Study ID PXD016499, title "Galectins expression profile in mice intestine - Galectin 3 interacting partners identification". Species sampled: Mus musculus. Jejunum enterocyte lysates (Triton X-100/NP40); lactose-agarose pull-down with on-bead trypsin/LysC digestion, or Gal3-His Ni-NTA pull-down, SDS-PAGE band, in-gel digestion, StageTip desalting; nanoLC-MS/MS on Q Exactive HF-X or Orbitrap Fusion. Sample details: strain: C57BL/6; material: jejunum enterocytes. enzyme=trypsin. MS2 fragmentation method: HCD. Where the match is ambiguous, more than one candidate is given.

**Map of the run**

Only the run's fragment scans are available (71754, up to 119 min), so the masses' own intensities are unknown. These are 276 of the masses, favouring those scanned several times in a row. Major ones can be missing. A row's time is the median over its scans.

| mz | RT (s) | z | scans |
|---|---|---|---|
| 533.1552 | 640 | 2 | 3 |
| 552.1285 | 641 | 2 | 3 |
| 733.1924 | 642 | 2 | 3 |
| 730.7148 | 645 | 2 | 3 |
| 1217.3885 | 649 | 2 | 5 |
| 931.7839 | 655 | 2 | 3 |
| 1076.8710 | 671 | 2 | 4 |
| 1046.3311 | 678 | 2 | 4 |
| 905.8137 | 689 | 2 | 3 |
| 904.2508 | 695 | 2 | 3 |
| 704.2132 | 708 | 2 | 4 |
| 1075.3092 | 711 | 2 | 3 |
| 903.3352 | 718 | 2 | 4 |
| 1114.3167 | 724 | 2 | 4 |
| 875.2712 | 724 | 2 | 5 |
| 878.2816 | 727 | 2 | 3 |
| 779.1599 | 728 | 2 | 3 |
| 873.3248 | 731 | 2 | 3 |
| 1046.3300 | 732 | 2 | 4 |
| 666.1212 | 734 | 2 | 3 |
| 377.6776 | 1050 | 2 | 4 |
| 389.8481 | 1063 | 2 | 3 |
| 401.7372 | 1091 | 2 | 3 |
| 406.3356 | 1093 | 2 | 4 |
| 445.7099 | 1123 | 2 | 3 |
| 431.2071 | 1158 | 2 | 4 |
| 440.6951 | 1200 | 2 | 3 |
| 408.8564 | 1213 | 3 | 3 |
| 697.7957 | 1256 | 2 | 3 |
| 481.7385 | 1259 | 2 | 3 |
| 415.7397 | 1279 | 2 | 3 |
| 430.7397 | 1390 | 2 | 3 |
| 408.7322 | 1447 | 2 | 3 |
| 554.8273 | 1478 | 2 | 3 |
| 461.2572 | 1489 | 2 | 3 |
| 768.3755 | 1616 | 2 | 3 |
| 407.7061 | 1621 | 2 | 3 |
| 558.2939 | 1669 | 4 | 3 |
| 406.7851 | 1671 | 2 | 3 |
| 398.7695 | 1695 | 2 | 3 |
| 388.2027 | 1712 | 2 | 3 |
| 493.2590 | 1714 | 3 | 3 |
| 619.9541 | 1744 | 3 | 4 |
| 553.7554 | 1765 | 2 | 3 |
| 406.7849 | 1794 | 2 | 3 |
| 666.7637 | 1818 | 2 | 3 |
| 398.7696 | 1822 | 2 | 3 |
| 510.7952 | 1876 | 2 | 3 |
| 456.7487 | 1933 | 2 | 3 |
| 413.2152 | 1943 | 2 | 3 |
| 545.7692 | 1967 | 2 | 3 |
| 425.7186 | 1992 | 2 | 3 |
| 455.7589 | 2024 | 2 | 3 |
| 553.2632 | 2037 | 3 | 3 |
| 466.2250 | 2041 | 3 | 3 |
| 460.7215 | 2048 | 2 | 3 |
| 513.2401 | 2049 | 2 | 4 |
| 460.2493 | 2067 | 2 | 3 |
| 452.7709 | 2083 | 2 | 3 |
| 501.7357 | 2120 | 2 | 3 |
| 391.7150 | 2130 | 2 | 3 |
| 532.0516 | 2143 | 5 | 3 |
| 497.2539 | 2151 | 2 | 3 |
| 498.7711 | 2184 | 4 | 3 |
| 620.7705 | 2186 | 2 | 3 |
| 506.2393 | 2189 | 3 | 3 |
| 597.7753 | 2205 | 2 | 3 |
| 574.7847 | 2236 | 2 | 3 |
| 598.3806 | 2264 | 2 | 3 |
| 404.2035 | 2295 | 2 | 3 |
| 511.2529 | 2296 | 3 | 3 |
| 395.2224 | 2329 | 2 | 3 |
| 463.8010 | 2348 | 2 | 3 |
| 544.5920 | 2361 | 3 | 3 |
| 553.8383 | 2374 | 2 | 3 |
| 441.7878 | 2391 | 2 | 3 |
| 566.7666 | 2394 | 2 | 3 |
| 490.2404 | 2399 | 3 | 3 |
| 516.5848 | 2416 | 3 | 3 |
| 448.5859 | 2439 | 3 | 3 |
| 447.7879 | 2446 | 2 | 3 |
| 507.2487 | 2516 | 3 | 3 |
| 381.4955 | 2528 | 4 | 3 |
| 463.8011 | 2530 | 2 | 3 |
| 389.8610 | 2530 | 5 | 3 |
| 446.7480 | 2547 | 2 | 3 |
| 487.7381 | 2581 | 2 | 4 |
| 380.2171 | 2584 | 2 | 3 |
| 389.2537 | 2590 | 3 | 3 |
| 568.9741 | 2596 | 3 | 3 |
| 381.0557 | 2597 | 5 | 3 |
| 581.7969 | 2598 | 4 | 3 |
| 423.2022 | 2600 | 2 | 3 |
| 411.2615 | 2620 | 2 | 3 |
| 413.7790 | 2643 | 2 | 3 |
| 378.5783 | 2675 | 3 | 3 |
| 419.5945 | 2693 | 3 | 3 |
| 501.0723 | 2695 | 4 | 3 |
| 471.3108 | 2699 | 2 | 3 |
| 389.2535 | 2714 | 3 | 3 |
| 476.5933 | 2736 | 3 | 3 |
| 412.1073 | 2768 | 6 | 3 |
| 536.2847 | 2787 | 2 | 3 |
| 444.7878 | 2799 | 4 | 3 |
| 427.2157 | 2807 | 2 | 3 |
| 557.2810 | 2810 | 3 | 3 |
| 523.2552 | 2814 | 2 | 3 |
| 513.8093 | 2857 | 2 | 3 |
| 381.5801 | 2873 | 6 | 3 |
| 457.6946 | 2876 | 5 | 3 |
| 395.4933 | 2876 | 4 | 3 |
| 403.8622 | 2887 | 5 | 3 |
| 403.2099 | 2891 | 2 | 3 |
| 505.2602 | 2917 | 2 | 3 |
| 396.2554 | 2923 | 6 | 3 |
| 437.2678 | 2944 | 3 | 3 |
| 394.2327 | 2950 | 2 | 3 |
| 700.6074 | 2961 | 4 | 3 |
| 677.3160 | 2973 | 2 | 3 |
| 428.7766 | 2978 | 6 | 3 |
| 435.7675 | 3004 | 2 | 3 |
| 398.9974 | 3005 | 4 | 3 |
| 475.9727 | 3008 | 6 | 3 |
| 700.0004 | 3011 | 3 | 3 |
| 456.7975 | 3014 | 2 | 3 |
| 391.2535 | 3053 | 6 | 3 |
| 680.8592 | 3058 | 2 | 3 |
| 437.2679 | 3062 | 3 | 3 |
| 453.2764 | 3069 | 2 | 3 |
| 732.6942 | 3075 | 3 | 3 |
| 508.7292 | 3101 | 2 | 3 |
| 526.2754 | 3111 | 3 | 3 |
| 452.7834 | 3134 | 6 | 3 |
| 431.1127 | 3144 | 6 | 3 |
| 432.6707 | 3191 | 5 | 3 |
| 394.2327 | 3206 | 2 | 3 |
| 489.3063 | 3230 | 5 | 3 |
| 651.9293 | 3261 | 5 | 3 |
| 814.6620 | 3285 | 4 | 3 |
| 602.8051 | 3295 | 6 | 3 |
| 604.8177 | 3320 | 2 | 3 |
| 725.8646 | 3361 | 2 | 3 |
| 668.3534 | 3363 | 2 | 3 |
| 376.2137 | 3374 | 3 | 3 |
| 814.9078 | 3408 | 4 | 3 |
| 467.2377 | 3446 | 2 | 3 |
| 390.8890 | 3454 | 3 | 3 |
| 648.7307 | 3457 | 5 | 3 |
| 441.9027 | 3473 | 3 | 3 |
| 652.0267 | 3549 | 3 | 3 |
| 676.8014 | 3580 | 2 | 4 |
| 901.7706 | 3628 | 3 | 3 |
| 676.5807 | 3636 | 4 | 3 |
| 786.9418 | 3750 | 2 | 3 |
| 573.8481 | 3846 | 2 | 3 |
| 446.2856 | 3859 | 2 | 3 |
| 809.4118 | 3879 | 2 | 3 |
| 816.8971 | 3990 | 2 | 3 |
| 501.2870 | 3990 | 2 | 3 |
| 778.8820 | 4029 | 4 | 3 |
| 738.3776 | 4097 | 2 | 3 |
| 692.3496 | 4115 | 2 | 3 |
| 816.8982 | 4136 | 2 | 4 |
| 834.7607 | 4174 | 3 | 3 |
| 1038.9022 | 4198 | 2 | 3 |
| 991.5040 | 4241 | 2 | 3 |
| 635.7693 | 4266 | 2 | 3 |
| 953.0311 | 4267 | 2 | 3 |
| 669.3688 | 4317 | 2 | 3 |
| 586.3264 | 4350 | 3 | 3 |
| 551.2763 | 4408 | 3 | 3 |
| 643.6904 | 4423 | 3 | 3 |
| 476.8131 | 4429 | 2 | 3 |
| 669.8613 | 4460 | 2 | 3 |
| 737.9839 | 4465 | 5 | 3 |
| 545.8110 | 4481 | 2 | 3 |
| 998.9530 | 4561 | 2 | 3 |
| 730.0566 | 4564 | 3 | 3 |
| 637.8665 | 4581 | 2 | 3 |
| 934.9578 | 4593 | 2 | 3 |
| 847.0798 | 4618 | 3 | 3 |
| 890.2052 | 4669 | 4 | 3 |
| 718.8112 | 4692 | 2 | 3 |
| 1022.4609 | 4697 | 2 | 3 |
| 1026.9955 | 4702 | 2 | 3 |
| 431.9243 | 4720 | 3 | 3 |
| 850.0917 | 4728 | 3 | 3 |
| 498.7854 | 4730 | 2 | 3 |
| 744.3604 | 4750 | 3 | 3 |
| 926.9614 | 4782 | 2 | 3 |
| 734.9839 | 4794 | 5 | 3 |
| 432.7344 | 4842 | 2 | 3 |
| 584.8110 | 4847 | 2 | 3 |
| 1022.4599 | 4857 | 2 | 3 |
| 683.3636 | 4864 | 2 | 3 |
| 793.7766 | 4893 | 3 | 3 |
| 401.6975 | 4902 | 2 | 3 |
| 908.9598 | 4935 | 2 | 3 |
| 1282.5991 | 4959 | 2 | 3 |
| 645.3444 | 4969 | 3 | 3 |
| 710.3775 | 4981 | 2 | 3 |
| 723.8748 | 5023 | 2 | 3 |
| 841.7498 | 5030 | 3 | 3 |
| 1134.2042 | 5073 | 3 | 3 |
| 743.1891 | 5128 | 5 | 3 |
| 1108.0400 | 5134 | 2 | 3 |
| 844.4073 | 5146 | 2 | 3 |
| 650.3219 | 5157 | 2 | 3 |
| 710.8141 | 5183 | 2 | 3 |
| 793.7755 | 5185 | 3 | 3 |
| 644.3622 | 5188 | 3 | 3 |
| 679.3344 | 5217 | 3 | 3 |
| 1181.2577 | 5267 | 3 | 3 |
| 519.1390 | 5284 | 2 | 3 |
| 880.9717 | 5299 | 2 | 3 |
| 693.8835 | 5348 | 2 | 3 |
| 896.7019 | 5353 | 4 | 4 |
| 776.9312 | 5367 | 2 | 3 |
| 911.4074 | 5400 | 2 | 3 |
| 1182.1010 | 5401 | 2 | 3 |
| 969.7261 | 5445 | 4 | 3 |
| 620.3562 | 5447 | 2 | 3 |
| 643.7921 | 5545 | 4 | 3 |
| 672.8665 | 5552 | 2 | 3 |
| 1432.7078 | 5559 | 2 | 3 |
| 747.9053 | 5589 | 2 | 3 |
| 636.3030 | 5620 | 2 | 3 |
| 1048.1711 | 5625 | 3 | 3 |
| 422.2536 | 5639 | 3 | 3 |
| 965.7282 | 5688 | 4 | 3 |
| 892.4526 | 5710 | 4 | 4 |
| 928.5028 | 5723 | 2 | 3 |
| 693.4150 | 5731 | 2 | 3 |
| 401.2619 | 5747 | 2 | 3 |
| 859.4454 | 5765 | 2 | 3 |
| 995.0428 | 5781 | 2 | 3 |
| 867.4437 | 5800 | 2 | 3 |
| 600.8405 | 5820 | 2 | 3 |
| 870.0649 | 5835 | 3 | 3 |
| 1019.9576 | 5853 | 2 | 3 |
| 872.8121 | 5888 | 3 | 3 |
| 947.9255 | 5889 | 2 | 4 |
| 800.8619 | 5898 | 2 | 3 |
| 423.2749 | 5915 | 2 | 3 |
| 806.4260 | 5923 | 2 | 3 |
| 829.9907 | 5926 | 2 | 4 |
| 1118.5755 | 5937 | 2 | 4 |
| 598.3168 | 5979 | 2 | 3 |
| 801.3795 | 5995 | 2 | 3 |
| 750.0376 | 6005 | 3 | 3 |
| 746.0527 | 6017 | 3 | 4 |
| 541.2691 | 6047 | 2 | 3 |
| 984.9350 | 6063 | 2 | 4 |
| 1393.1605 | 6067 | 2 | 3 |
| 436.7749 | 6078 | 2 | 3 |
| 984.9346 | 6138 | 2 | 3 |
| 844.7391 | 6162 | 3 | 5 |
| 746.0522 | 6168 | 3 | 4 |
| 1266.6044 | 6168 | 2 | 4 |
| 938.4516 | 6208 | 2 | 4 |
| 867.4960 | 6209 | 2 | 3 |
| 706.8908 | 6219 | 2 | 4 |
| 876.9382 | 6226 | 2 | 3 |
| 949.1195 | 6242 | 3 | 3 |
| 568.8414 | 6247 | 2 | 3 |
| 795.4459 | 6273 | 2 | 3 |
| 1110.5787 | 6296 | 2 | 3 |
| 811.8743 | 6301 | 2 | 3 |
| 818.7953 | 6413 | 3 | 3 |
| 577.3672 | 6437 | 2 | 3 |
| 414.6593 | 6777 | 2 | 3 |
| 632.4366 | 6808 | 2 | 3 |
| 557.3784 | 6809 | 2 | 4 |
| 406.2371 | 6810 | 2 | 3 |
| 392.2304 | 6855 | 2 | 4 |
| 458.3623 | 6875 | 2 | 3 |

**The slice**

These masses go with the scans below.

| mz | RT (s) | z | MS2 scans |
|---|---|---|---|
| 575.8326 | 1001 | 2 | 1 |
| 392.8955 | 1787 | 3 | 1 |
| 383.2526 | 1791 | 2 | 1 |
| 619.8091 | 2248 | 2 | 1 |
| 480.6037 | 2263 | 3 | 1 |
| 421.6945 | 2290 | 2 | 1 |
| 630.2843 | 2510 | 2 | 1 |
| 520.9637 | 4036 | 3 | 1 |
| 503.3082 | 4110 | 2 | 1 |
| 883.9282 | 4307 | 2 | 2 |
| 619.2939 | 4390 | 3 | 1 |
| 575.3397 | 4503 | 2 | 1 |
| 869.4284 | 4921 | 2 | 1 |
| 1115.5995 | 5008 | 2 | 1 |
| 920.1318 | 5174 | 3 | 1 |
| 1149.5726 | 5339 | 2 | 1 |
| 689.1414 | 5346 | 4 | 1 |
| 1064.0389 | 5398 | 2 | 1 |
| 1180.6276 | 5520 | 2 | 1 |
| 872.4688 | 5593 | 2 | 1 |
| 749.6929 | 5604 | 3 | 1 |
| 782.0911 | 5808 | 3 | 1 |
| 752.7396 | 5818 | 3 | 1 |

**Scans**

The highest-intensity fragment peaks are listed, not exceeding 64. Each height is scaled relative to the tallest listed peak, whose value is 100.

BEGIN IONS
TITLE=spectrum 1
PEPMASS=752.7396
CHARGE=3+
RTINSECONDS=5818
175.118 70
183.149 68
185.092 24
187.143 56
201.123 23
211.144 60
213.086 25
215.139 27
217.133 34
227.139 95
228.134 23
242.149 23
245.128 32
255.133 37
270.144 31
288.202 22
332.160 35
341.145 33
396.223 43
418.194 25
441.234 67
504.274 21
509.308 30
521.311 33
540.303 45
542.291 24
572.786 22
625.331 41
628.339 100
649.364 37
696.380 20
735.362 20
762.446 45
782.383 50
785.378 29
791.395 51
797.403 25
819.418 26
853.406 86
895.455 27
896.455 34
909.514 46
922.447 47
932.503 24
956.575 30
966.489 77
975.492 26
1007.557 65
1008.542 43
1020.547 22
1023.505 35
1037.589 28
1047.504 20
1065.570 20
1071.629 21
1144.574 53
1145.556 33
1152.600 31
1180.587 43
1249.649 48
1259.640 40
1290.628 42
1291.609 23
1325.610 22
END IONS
Suggested sequence: (+26.02)-IAGQLKDPGTPDQFLQNFLK
Match confidence: 85%
Other contenders: another sequence or form [15%]
Annotation: 183.149 (a2), 211.144 (b2), 341.145 (PDQ internal), 396.223 (b4), 504.274 (b10^2+), 509.308 (b5), 521.311 (y4), 625.331 (y10^2+), 649.364 (y5), 762.446 (y6), 909.514 (y7), 1007.557 (b10), 1020.547 (y8-NH3), 1037.589 (y8), 1152.600 (y9), 1249.649 (y10)

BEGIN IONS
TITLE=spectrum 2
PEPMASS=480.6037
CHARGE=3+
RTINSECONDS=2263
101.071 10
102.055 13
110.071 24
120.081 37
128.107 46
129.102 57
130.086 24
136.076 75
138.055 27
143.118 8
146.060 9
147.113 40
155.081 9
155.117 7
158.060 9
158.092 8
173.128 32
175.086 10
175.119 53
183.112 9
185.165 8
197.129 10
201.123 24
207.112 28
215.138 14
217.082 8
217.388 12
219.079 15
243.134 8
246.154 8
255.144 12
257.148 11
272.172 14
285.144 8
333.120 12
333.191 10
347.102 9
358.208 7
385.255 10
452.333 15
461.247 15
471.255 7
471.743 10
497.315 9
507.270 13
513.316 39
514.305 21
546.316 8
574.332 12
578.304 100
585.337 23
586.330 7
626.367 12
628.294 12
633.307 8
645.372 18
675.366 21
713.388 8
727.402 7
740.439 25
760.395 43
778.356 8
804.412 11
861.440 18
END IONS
Suggested sequence: VRIQETQAELPR
Match confidence: 99%
Other contenders: -
Annotation: 101.071 (immonium Q), 102.055 (immonium E), 120.081 (b2-NH3^2+), 158.092 (y1-NH3), 175.119 (y1), 255.144 (y2-NH3), 272.172 (y2), 385.255 (y3), 497.315 (b4), 514.305 (y4), 585.337 (y5), 626.367 (b5), 713.388 (y6), 727.402 (b6)
Probably co-isolated: VTDALNATR, charge 2, m/z 480.76; its peaks: 201.123 (b2), 461.247 (y4), 574.332 (y5), 760.395 (y7), 861.440 (y8)

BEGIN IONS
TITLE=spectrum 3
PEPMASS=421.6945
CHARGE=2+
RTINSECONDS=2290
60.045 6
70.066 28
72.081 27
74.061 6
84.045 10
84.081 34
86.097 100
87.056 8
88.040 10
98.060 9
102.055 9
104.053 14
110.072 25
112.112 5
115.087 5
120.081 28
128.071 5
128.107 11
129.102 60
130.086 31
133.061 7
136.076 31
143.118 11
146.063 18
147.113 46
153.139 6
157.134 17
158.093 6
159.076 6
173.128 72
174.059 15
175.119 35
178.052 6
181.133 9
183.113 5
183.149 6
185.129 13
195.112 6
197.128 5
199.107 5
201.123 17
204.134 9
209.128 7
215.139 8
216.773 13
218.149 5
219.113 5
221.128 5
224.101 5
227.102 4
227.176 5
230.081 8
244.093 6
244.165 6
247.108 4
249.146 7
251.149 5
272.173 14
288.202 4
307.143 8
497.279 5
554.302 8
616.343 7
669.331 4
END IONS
Suggested sequence: (+42.01)-MDGPQPR
Match confidence: 99%
Other contenders: -
Annotation: 70.066 (immonium P), 84.045 (immonium Q-NH3), 88.040 (immonium D), 104.053 (immonium M), 146.063 (a1), 158.093 (y1-NH3), 174.059 (b1), 175.119 (y1), 249.146 (y4^2+), 272.173 (y2), 497.279 (y4), 554.302 (y5), 669.331 (y6)

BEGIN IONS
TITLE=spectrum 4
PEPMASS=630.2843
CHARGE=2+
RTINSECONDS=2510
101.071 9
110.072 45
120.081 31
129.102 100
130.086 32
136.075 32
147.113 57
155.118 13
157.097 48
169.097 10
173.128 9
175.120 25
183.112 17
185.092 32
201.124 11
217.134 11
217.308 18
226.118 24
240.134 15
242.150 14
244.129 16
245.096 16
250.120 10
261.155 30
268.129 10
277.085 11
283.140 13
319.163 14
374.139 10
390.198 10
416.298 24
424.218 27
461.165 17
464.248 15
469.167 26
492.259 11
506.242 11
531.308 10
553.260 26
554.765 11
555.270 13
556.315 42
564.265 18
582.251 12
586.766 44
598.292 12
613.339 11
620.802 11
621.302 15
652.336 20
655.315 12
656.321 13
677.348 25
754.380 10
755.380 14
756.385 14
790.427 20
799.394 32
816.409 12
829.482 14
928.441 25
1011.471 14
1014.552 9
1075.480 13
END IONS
Suggested sequence: SPM(+15.99)EFVEYNK
Match confidence: 99%
Other contenders: -
Annotation: 120.081 (immonium F), 129.102 (y1-H2O), 130.086 (y1-NH3), 136.075 (immonium Y), 147.113 (y1), 157.097 (a2), 185.092 (b2), 244.129 (y2-NH3), 261.155 (y2), 268.129 (b3-CH4SO), 374.139 (PM(+15.99)E internal), 424.218 (y3), 461.165 (b4), 553.260 (y4), 554.765 (y9-CH4SO^2+), 555.270 (y9-CH4SO^2+ M+1), 586.766 (y9^2+), 652.336 (y5), 799.394 (y6), 928.441 (y7), 1011.471 (y8-CH4SO), 1075.480 (y8)

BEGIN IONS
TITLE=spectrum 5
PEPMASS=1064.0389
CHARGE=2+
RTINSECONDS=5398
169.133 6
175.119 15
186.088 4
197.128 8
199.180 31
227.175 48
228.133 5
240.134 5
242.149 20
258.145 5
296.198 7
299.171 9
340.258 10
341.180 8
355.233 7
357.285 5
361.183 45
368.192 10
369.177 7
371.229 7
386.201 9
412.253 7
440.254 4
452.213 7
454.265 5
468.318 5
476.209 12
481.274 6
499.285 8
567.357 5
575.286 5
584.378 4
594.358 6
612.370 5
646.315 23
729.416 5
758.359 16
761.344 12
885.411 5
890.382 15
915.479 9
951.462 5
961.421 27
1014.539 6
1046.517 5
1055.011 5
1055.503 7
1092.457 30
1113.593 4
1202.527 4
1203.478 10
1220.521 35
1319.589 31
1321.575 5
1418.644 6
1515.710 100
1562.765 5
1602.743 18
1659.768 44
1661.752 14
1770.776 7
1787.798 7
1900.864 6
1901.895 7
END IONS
Suggested sequence: IILQGSPVVQMAEDAVDGER
Match confidence: 99%
Other contenders: -
Annotation: 169.133 (PV-CO internal), 175.119 (y1), 186.088 (QG internal), 197.128 (PV internal), 199.180 (a2), 227.175 (b2), 228.133 (VQ internal), 242.149 (LQ internal), 296.198 (PVV internal), 299.171 (LQG internal), 340.258 (b3), 341.180 (GSPV internal), 355.233 (ILQ internal), 361.183 (y3), 386.201 (LQGS internal), 412.253 (ILQG internal), 468.318 (b4), 476.209 (y4), 584.378 (a6), 594.358 (b6-H2O), 612.370 (b6), 646.315 (y6), 758.359 (y14^2+), 761.344 (y7), 885.411 (y17-H2O^2+), 890.382 (y8), 961.421 (y9), 1092.457 (y10), 1220.521 (y11), 1319.589 (y12), 1418.644 (y13), 1515.710 (y14), 1602.743 (y15), 1659.768 (y16), 1770.776 (y17-NH3)

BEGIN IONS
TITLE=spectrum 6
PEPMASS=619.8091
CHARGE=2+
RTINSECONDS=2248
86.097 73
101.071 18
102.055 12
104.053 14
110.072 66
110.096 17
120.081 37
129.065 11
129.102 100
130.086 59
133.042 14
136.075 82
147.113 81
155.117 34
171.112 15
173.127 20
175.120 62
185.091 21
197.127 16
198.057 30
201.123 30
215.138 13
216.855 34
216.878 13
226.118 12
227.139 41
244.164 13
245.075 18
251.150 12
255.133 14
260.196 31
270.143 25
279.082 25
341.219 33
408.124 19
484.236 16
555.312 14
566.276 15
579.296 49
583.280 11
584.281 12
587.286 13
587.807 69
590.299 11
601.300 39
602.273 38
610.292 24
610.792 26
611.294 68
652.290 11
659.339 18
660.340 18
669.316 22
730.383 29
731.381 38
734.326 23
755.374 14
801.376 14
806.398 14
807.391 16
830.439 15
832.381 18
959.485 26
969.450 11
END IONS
Suggested sequence: (+26.02)-KDVDNAYM(+15.99)IK
Match confidence: 50%
Other contenders: another sequence or form [50%]
Annotation: 86.097 (immonium L/I), 104.053 (immonium M), 129.102 (y1-H2O), 130.086 (y1-NH3), 136.075 (immonium Y), 147.113 (y1), 155.117 (b1), 260.196 (y2), 270.143 (b2), 341.219 (a3), 484.236 (b4), 587.807 (p-CH4SO^2+), 611.294 (p-NH3^2+), 652.290 (b6-NH3), 669.316 (b6), 755.374 (y6), 806.398 (y7-CH4SO), 832.381 (b7)

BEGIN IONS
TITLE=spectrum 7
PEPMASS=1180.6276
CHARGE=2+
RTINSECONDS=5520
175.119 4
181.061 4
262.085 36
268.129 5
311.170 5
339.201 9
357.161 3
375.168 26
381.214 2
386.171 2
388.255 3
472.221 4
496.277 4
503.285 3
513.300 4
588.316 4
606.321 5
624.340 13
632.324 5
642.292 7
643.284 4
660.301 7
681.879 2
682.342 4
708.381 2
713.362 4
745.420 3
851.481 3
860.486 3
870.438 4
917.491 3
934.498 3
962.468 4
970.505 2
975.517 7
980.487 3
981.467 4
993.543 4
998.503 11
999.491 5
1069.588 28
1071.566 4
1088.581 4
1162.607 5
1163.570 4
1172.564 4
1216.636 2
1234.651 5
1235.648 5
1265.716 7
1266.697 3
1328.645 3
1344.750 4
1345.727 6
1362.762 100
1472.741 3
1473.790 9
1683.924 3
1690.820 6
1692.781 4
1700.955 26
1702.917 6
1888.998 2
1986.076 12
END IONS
Suggested sequence: NM(+15.99)LPSTPLQPPVPNLLEDIQK
Match confidence: 99%
Other contenders: -
Annotation: 262.085 (b2), 311.170 (b3-CH4SO), 339.201 (PLQ internal), 357.161 (b3-H2O), 375.168 (b3), 388.255 (y3), 472.221 (b4), 496.277 (PSTPL internal), 503.285 (y4), 632.324 (y5), 642.292 (b6-H2O), 643.284 (b6-NH3), 660.301 (b6), 681.879 (y12^2+), 682.342 (PNLLED internal), 745.420 (y6), 870.438 (b8), 934.498 (b9-CH4SO), 970.505 (a9), 980.487 (b9-H2O), 981.467 (b9-NH3), 993.543 (y18^2+), 998.503 (b9), 1069.588 (y9), 1265.716 (y11), 1344.750 (y12-H2O), 1345.727 (y12-NH3), 1362.762 (y12), 1473.790 (y13-NH3), 1683.924 (y15-NH3), 1700.955 (y15), 1986.076 (y18)

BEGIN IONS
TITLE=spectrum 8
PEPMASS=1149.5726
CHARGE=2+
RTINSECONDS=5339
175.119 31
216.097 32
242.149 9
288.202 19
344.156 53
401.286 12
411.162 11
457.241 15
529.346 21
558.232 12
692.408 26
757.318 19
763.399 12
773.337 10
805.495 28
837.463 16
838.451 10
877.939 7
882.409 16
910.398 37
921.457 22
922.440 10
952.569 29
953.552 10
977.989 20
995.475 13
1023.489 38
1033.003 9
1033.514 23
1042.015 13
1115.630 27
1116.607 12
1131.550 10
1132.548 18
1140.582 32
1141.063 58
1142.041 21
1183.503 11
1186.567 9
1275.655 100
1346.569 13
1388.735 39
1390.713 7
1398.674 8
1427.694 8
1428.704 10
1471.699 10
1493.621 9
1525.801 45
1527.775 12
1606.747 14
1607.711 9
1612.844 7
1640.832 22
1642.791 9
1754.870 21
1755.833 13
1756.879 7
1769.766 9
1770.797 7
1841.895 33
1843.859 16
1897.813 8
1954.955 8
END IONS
Suggested sequence: SQQLSNDHIC(+57.02)YFLYQILR
Match confidence: 99%
Other contenders: -
Annotation: 175.119 (y1), 216.097 (b2), 242.149 (QL internal), 288.202 (y2), 344.156 (b3), 401.286 (y3), 457.241 (b4), 529.346 (y4), 692.408 (y5), 763.399 (y11^2+), 773.337 (b7), 805.495 (y6), 877.939 (y13^2+), 882.409 (a8), 910.398 (b8), 921.457 (y14^2+), 952.569 (y7), 977.989 (y15^2+), 1023.489 (b9), 1033.003 (y16-H2O^2+), 1033.514 (y16-NH3^2+), 1042.015 (y16^2+), 1115.630 (y8), 1140.582 (p-H2O^2+), 1141.063 (p-NH3^2+), 1183.503 (b10), 1275.655 (y9), 1346.569 (b11), 1388.735 (y10), 1493.621 (b12), 1525.801 (y11), 1606.747 (b13), 1640.832 (y12), 1754.870 (y13), 1769.766 (b14), 1841.895 (y14), 1954.955 (y15)

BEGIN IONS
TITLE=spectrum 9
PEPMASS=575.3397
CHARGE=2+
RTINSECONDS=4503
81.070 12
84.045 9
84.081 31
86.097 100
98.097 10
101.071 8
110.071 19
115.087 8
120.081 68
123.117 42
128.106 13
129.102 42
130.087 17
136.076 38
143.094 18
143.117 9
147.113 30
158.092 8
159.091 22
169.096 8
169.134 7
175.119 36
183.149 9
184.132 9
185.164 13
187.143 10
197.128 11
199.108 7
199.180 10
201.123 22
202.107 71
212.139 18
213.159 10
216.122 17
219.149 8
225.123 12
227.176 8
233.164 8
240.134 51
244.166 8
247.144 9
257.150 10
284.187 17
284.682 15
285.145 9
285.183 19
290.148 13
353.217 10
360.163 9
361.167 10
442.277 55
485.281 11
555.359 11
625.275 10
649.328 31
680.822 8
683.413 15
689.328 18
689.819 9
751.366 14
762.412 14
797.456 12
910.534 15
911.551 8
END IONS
Suggested sequence: (+26.02)-VNLNQIPLGR
Match confidence: 85%
Other contenders: another sequence or form [15%]
Annotation: 84.045 (immonium Q-NH3), 86.097 (immonium L/I), 98.097 (a1), 101.071 (immonium Q), 158.092 (y1-NH3), 175.119 (y1), 212.139 (a2), 240.134 (b2), 353.217 (b3), 442.277 (y4), 555.359 (y5), 683.413 (y6), 797.456 (y7), 910.534 (y8)

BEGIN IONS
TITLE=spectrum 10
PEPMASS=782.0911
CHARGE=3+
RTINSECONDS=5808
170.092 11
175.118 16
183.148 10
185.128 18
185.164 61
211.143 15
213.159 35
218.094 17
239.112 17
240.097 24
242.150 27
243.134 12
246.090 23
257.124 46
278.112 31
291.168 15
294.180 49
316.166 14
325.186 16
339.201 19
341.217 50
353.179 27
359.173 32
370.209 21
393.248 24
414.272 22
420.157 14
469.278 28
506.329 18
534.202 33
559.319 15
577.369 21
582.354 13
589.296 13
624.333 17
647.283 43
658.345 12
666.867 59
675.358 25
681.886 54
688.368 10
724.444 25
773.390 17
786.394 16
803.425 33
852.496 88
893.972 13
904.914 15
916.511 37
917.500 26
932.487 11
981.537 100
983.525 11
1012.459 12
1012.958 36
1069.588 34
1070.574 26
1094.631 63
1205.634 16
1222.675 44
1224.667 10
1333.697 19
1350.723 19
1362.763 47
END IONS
Against scan 7, the neutral mass is about 15.99 Da lighter. Recurring here: scan 7's y9, y12 and y12^2+. Moved by the same mass: scan 7's b2 to 246.090, b3 to 359.173.
Suggested sequence: NMLPSTPLQPPVPNLLEDIQK
Match confidence: 60%
Other contenders: another sequence or form [40%]
Annotation: 218.094 (a2), 246.090 (b2), 359.173 (b3), 681.886 (y12^2+), 1069.588 (y9), 1362.763 (y12)
Probably co-isolated: VIQQLEGAFALVFK, charge 2, m/z 781.95; its peaks: 213.159 (b2), 294.180 (y2), 341.217 (b3), 393.248 (y3), 469.278 (b4), 577.369 (y5), 852.496 (y8), 981.537 (y9), 1222.675 (y11)

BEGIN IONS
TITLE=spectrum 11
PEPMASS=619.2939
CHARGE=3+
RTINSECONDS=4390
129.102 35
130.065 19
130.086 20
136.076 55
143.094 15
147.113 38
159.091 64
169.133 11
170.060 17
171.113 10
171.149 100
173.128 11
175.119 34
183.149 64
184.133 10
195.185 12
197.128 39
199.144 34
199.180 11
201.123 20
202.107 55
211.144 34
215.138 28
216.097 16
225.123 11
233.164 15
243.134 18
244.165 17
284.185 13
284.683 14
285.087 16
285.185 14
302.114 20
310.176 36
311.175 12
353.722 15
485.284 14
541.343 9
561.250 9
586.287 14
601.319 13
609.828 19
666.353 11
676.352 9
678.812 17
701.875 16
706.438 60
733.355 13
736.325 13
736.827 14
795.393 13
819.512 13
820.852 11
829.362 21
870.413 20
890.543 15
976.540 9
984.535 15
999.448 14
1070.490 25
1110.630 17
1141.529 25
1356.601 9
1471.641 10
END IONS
Suggested sequence: VVWDSQAAEHFFEYK
Match confidence: 99%
Other contenders: -
Annotation: 129.102 (y1-H2O), 130.086 (y1-NH3), 136.076 (immonium Y), 147.113 (y1), 159.091 (immonium W), 171.149 (a2), 199.144 (b2), 310.176 (y2), 586.287 (y4), 678.812 (y11^2+), 733.355 (y5), 736.325 (y12^2+), 736.827 (y12^2+ M+1), 820.852 (y13-NH3^2+), 829.362 (y13^2+), 870.413 (y6), 999.448 (y7), 1070.490 (y8), 1141.529 (y9), 1356.601 (y11), 1471.641 (y12)

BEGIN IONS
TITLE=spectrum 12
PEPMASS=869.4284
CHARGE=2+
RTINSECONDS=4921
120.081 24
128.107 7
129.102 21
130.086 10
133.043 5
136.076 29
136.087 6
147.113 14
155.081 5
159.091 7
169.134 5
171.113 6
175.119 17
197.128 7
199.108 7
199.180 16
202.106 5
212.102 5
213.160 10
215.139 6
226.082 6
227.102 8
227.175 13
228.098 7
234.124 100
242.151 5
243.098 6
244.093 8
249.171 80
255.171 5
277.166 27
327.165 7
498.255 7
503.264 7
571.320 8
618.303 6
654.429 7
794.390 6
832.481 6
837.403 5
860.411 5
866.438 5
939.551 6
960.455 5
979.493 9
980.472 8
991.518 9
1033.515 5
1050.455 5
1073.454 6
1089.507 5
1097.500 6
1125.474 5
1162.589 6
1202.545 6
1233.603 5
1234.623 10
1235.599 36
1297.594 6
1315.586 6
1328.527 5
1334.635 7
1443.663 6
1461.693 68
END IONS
Suggested sequence: (+26.02)-IHPEPGTWEEFLEK
Match confidence: 35%
Other contenders: another sequence or form [65%]
Annotation: 120.081 (immonium F), 129.102 (y1-H2O), 130.086 (y1-NH3), 147.113 (y1), 155.081 (PG internal), 159.091 (immonium W), 199.108 (PE-CO internal), 227.102 (PE internal), 249.171 (a2), 277.166 (b2), 503.264 (b4), 618.303 (y10^2+), 794.390 (y6), 860.411 (p-H2O^2+), 980.472 (y7), 1202.545 (b10), 1235.599 (y10), 1443.663 (y12-H2O), 1461.693 (y12)

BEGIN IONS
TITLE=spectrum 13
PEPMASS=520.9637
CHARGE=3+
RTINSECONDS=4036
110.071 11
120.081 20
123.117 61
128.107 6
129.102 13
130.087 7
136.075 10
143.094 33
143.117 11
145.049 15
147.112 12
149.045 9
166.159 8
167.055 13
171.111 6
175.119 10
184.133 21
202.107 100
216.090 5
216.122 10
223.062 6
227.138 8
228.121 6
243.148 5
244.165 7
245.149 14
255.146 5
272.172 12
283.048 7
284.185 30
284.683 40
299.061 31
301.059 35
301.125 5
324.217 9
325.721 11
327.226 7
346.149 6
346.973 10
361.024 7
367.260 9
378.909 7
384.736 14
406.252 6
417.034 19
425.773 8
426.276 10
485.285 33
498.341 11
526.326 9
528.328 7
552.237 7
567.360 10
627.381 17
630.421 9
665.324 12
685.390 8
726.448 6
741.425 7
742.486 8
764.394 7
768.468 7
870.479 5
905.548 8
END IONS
Suggested sequence: AVHEDIVAVELLPR
Match confidence: 90%
Other contenders: -
Annotation: 110.071 (immonium H), 143.117 (a2), 171.111 (b2), 175.119 (y1), 255.146 (y2-NH3), 272.172 (y2), 498.341 (y4), 552.237 (b5), 627.381 (y5), 665.324 (b6), 726.448 (y6), 764.394 (b7)

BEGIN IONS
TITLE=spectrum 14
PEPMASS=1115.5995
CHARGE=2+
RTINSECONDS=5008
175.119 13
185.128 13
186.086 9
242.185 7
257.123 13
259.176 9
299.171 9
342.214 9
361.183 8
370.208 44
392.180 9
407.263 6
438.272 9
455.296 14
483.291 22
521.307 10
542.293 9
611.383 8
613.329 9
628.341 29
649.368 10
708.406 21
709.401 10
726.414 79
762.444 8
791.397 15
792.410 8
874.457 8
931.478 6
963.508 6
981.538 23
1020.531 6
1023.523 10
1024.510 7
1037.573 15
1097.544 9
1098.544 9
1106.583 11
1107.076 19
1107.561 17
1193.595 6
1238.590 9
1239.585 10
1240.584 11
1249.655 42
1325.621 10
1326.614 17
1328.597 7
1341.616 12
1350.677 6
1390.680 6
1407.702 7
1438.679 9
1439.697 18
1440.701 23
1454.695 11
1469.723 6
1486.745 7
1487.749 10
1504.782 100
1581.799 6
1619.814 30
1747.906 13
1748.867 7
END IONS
Relative to scan 1, this peptide measures about 26.01 Da lighter. The peaks in common include scan 1's y4, y5, y6, y8 and y10. Shifted by that mass: scan 1's b2 to 185.128, b4 to 370.208, b5 to 483.291, b10 to 981.538.
Suggested sequence: IAGQLKDPGTPDQFLQNFLK
Match confidence: 99%
Other contenders: -
Annotation: 185.128 (b2), 186.086 (GQ internal), 242.185 (y2-H2O), 257.123 (AGQ internal), 299.171 (GQL internal), 342.214 (a4), 370.208 (b4), 407.263 (y3), 455.296 (a5), 483.291 (b5), 521.307 (y4), 611.383 (b6), 649.368 (y5), 708.406 (b7-H2O), 709.401 (b7-NH3), 726.414 (b7), 762.444 (y6), 874.457 (y15^2+), 963.508 (b10-H2O), 981.538 (b10), 1020.531 (y8-NH3), 1023.523 (y18^2+), 1037.573 (y8), 1106.583 (p-H2O^2+), 1107.076 (p-NH3^2+), 1193.595 (b12), 1249.655 (y10), 1390.680 (y12-NH3), 1407.702 (y12), 1486.745 (y13-H2O), 1487.749 (y13-NH3), 1504.782 (y13), 1581.799 (b15), 1619.814 (y14), 1747.906 (y15)
Probably co-isolated: DLYANNVLSGGTTMYPGIADR, charge 2, m/z 1114.54; its peaks: 175.119 (y1), 361.183 (y3), 392.180 (b3), 628.341 (y6), 1325.621 (y13)

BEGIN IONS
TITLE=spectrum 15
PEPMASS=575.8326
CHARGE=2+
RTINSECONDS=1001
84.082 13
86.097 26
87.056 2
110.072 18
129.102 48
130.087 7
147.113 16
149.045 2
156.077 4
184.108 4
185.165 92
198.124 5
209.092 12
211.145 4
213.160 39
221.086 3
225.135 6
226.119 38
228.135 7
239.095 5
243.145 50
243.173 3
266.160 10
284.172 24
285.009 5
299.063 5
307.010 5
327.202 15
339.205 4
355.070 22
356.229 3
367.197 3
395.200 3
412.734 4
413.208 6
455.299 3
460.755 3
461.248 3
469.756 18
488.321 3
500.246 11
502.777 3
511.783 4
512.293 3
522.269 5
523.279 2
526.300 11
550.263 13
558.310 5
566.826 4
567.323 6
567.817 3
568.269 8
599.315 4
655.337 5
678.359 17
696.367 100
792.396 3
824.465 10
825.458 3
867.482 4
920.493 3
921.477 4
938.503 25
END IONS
Suggested sequence: VINKPVSEHK
Match confidence: 99%
Other contenders: -
Annotation: 84.082 (immonium K-NH3), 86.097 (immonium L/I), 87.056 (immonium N), 110.072 (immonium H), 129.102 (y1-H2O), 130.087 (y1-NH3), 147.113 (y1), 185.165 (a2), 213.160 (b2), 228.135 (IN internal), 243.145 (NK internal), 266.160 (y2-H2O), 284.172 (y2), 327.202 (b3), 356.229 (INK internal), 395.200 (y3-H2O), 412.734 (y7^2+), 455.299 (b4), 460.755 (y8-H2O^2+), 461.248 (y8-NH3^2+), 469.756 (y8^2+), 500.246 (y4), 502.777 (b9^2+), 526.300 (y9^2+), 550.263 (PVSEH internal), 566.826 (p-H2O^2+), 567.323 (p-NH3^2+), 599.315 (y5), 678.359 (y6-H2O), 696.367 (y6), 824.465 (y7), 920.493 (y8-H2O), 921.477 (y8-NH3), 938.503 (y8)

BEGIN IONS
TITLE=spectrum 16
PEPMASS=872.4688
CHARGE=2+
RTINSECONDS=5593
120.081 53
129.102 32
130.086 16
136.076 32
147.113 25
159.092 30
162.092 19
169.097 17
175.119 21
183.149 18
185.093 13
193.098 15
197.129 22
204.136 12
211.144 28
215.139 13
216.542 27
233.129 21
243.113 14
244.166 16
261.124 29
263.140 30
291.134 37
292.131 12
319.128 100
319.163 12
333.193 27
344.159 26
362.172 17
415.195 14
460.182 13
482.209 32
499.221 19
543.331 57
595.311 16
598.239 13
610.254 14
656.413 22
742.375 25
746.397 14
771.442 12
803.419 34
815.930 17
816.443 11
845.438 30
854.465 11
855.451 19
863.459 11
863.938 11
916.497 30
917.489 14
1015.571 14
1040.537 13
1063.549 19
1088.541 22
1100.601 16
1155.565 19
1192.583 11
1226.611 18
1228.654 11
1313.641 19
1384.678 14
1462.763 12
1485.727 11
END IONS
Suggested sequence: LPASFQESLDLPLWK
Match confidence: 99%
Other contenders: -
Annotation: 120.081 (immonium F), 129.102 (y1-H2O), 130.086 (y1-NH3), 147.113 (y1), 159.092 (immonium W), 183.149 (a2), 211.144 (b2), 333.193 (y2), 543.331 (y4), 656.413 (y5), 771.442 (y6), 815.930 (y14^2+), 863.459 (p-H2O^2+), 1100.601 (y9), 1228.654 (y10), 1462.763 (y12)

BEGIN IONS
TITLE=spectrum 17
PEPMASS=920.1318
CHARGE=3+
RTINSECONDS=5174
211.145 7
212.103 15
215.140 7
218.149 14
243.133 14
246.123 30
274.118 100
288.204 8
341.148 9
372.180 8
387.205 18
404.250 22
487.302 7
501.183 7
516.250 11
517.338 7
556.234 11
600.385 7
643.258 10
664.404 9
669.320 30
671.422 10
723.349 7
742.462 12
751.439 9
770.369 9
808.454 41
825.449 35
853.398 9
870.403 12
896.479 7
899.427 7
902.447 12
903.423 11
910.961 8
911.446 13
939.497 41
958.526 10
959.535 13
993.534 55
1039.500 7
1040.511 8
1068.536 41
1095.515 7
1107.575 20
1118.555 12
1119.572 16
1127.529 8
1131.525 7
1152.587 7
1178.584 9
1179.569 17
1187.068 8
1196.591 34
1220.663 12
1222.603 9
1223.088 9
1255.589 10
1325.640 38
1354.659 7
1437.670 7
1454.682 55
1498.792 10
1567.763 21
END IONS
Suggested sequence: DPSQQLPSPNVNNFLNPAPQENPLK
Match confidence: 90%
Other contenders: -
Annotation: 556.234 (b5), 669.320 (b6), 825.449 (y7), 853.398 (b8), 896.479 (y8), 993.534 (y9), 1107.575 (y10), 1220.663 (y11)

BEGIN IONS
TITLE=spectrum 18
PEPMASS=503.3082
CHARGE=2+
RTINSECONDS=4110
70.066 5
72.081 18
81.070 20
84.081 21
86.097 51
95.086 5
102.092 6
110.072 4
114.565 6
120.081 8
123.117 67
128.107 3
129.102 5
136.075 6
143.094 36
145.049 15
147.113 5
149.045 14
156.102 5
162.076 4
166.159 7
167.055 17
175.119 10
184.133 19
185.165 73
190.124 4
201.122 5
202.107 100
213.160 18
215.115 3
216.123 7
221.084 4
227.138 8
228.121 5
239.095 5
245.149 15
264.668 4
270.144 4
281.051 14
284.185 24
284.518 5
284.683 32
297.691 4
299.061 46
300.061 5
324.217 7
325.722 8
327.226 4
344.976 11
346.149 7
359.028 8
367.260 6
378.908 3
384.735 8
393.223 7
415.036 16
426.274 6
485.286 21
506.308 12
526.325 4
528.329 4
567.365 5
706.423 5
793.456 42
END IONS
Suggested sequence: VISSILAFR
Match confidence: 99%
Other contenders: -
Annotation: 72.081 (immonium V), 86.097 (immonium L/I), 120.081 (immonium F), 175.119 (y1), 185.165 (a2), 213.160 (b2), 393.223 (y3), 506.308 (y4), 706.423 (y6), 793.456 (y7)

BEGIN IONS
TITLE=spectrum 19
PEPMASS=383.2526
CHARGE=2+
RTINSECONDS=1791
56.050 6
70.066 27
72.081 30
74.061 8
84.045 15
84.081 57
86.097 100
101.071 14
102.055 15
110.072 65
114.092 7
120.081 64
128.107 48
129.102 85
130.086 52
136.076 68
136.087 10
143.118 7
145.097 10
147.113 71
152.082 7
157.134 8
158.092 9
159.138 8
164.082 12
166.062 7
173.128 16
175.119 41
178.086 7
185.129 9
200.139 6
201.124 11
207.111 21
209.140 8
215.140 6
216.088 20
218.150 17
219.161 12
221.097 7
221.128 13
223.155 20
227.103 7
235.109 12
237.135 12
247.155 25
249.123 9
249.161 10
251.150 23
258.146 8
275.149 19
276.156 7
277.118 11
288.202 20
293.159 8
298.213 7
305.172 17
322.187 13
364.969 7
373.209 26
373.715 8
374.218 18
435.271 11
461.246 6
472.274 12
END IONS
Suggested sequence: HLAILAK
Match confidence: 99%
Other contenders: -
Annotation: 84.081 (immonium K-NH3), 86.097 (immonium L/I), 110.072 (immonium H), 129.102 (y1-H2O), 130.086 (y1-NH3), 147.113 (y1), 200.139 (y2-H2O), 201.124 (y2-NH3), 218.150 (y2), 223.155 (a2), 251.150 (b2), 298.213 (LAI internal), 322.187 (b3), 435.271 (b4)

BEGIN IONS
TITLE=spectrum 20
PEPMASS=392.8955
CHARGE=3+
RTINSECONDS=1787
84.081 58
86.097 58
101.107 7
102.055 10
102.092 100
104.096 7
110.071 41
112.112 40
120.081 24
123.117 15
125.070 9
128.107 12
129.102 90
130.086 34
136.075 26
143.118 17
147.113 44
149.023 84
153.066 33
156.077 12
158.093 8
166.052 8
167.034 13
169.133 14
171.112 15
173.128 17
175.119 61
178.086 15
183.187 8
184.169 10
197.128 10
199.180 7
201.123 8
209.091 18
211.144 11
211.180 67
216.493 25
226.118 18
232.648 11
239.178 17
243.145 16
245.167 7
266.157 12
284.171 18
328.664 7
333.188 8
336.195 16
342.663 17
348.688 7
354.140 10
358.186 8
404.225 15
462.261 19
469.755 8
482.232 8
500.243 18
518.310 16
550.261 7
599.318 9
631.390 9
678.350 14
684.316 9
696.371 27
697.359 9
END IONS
Against scan 15, this peptide measures about 26.01 Da heavier. Shared peaks include that scan's y1, y2, y4, y5, y6 and y8^2+. Moved by the same mass: scan 15's b2 to 239.178.
Suggested sequence: (+26.02)-VINKPVSEHK
Match confidence: 80%
Other contenders: another sequence or form [20%]
Annotation: 84.081 (immonium K-NH3), 86.097 (immonium L/I), 101.107 (immonium K), 102.055 (immonium E), 110.071 (immonium H), 129.102 (y1-H2O), 130.086 (y1-NH3), 147.113 (y1), 211.180 (a2), 232.648 (b4-NH3^2+), 239.178 (b2), 284.171 (y2), 336.195 (b3-NH3), 348.688 (y6^2+), 354.140 (SEH internal), 404.225 (y7-NH3^2+), 469.755 (y8^2+), 482.232 (y4-H2O), 500.243 (y4), 550.261 (PVSEH internal), 599.318 (y5), 678.350 (y6-H2O), 696.371 (y6)

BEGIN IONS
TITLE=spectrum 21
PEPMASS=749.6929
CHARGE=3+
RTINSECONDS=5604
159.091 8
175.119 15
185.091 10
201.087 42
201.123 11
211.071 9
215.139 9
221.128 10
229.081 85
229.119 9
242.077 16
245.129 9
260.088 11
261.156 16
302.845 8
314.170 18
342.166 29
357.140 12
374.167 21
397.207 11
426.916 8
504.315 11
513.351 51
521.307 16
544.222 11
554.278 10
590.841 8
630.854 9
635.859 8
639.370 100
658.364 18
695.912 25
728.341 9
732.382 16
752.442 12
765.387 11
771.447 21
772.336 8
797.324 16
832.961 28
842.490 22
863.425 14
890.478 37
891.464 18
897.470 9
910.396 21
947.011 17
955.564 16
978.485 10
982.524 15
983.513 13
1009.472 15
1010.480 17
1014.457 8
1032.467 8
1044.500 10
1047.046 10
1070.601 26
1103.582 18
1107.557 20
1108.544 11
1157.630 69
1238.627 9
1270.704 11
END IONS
Suggested sequence: SFHDFYLVMPFMQTDLQK
Match confidence: 90%
Other contenders: -
Annotation: 554.278 (y9^2+), 732.382 (y6), 797.324 (b6), 863.425 (y7), 910.396 (b7), 1009.472 (b8), 1010.480 (y8), 1107.557 (y9)

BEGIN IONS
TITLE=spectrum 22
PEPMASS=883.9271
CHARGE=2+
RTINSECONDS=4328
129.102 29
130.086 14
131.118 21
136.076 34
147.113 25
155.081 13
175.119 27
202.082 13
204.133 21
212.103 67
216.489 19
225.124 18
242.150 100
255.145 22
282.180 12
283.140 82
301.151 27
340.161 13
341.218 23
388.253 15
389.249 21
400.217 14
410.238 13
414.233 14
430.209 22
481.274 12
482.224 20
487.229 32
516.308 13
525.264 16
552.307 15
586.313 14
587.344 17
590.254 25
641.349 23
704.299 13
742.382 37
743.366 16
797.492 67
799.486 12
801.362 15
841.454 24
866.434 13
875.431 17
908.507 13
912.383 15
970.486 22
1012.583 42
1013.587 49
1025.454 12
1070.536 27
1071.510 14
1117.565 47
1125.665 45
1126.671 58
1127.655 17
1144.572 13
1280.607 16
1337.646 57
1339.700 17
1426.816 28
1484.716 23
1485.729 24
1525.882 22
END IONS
Suggested sequence: (+26.02)-GAGAFGYFEVTHDITR
Match confidence: 85%
Other contenders: another sequence or form [15%]
Annotation: 136.076 (immonium Y), 155.081 (b2), 175.119 (y1), 212.103 (b3), 255.145 (a4), 283.140 (b4), 389.249 (y3), 430.209 (b5), 487.229 (b6), 742.382 (y6), 841.454 (y7), 970.486 (y8), 1117.565 (y9), 1337.646 (y11), 1484.716 (y12), 1485.729 (y12 M+1)

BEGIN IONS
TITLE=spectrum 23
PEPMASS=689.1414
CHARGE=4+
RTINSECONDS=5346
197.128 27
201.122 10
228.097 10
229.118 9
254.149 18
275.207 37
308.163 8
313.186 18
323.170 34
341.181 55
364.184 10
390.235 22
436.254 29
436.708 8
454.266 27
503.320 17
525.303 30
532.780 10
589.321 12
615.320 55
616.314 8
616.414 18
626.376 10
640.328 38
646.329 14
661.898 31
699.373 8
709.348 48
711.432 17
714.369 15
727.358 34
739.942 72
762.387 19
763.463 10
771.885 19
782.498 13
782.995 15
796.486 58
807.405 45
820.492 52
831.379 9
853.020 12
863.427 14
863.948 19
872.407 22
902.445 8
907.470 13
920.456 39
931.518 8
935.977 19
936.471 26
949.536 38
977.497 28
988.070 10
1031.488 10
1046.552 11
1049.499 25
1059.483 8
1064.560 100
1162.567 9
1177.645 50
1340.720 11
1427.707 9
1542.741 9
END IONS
Suggested sequence: RPLRSTGVALSIAVGLLEGTFPNTGAR
Match confidence: 90%
Other contenders: -
Annotation: 308.163 (y6^2+), 615.320 (y6), 626.376 (b12^2+), 661.898 (b13^2+), 739.942 (b15^2+), 762.387 (y7), 796.486 (b16^2+), 853.020 (b17^2+), 863.427 (y8), 902.445 (y9-H2O), 920.456 (y9), 988.070 (b20-NH3^2+), 1031.488 (y10-H2O), 1049.499 (y10)

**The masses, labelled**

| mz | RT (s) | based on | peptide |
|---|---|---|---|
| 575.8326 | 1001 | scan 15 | VINKPVSEHK |
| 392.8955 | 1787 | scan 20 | (+26.02)-VINKPVSEHK (uncertain) |
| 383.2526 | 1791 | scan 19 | HLAILAK |
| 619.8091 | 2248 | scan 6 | (+26.02)-KDVDNAYM(+15.99)IK (uncertain) |
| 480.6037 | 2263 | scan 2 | VRIQETQAELPR |
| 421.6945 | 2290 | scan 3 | (+42.01)-MDGPQPR |
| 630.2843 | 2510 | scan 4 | SPM(+15.99)EFVEYNK |
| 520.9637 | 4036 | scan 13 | AVHEDIVAVELLPR |
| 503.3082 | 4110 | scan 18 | VISSILAFR |
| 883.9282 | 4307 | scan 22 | (+26.02)-GAGAFGYFEVTHDITR |
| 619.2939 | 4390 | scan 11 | VVWDSQAAEHFFEYK |
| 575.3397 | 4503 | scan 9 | (+26.02)-VNLNQIPLGR |
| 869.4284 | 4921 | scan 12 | (+26.02)-IHPEPGTWEEFLEK (only a guess) |
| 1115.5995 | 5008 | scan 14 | IAGQLKDPGTPDQFLQNFLK |
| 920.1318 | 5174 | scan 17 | DPSQQLPSPNVNNFLNPAPQENPLK |
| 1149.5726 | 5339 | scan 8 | SQQLSNDHIC(+57.02)YFLYQILR |
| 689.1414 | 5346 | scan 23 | RPLRSTGVALSIAVGLLEGTFPNTGAR |
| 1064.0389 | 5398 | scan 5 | IILQGSPVVQMAEDAVDGER |
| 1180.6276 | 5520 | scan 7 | NM(+15.99)LPSTPLQPPVPNLLEDIQK |
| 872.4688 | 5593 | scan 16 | LPASFQESLDLPLWK |
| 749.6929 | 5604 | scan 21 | SFHDFYLVMPFMQTDLQK |
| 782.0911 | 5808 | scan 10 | NMLPSTPLQPPVPNLLEDIQK (uncertain) |
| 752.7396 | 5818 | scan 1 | (+26.02)-IAGQLKDPGTPDQFLQNFLK |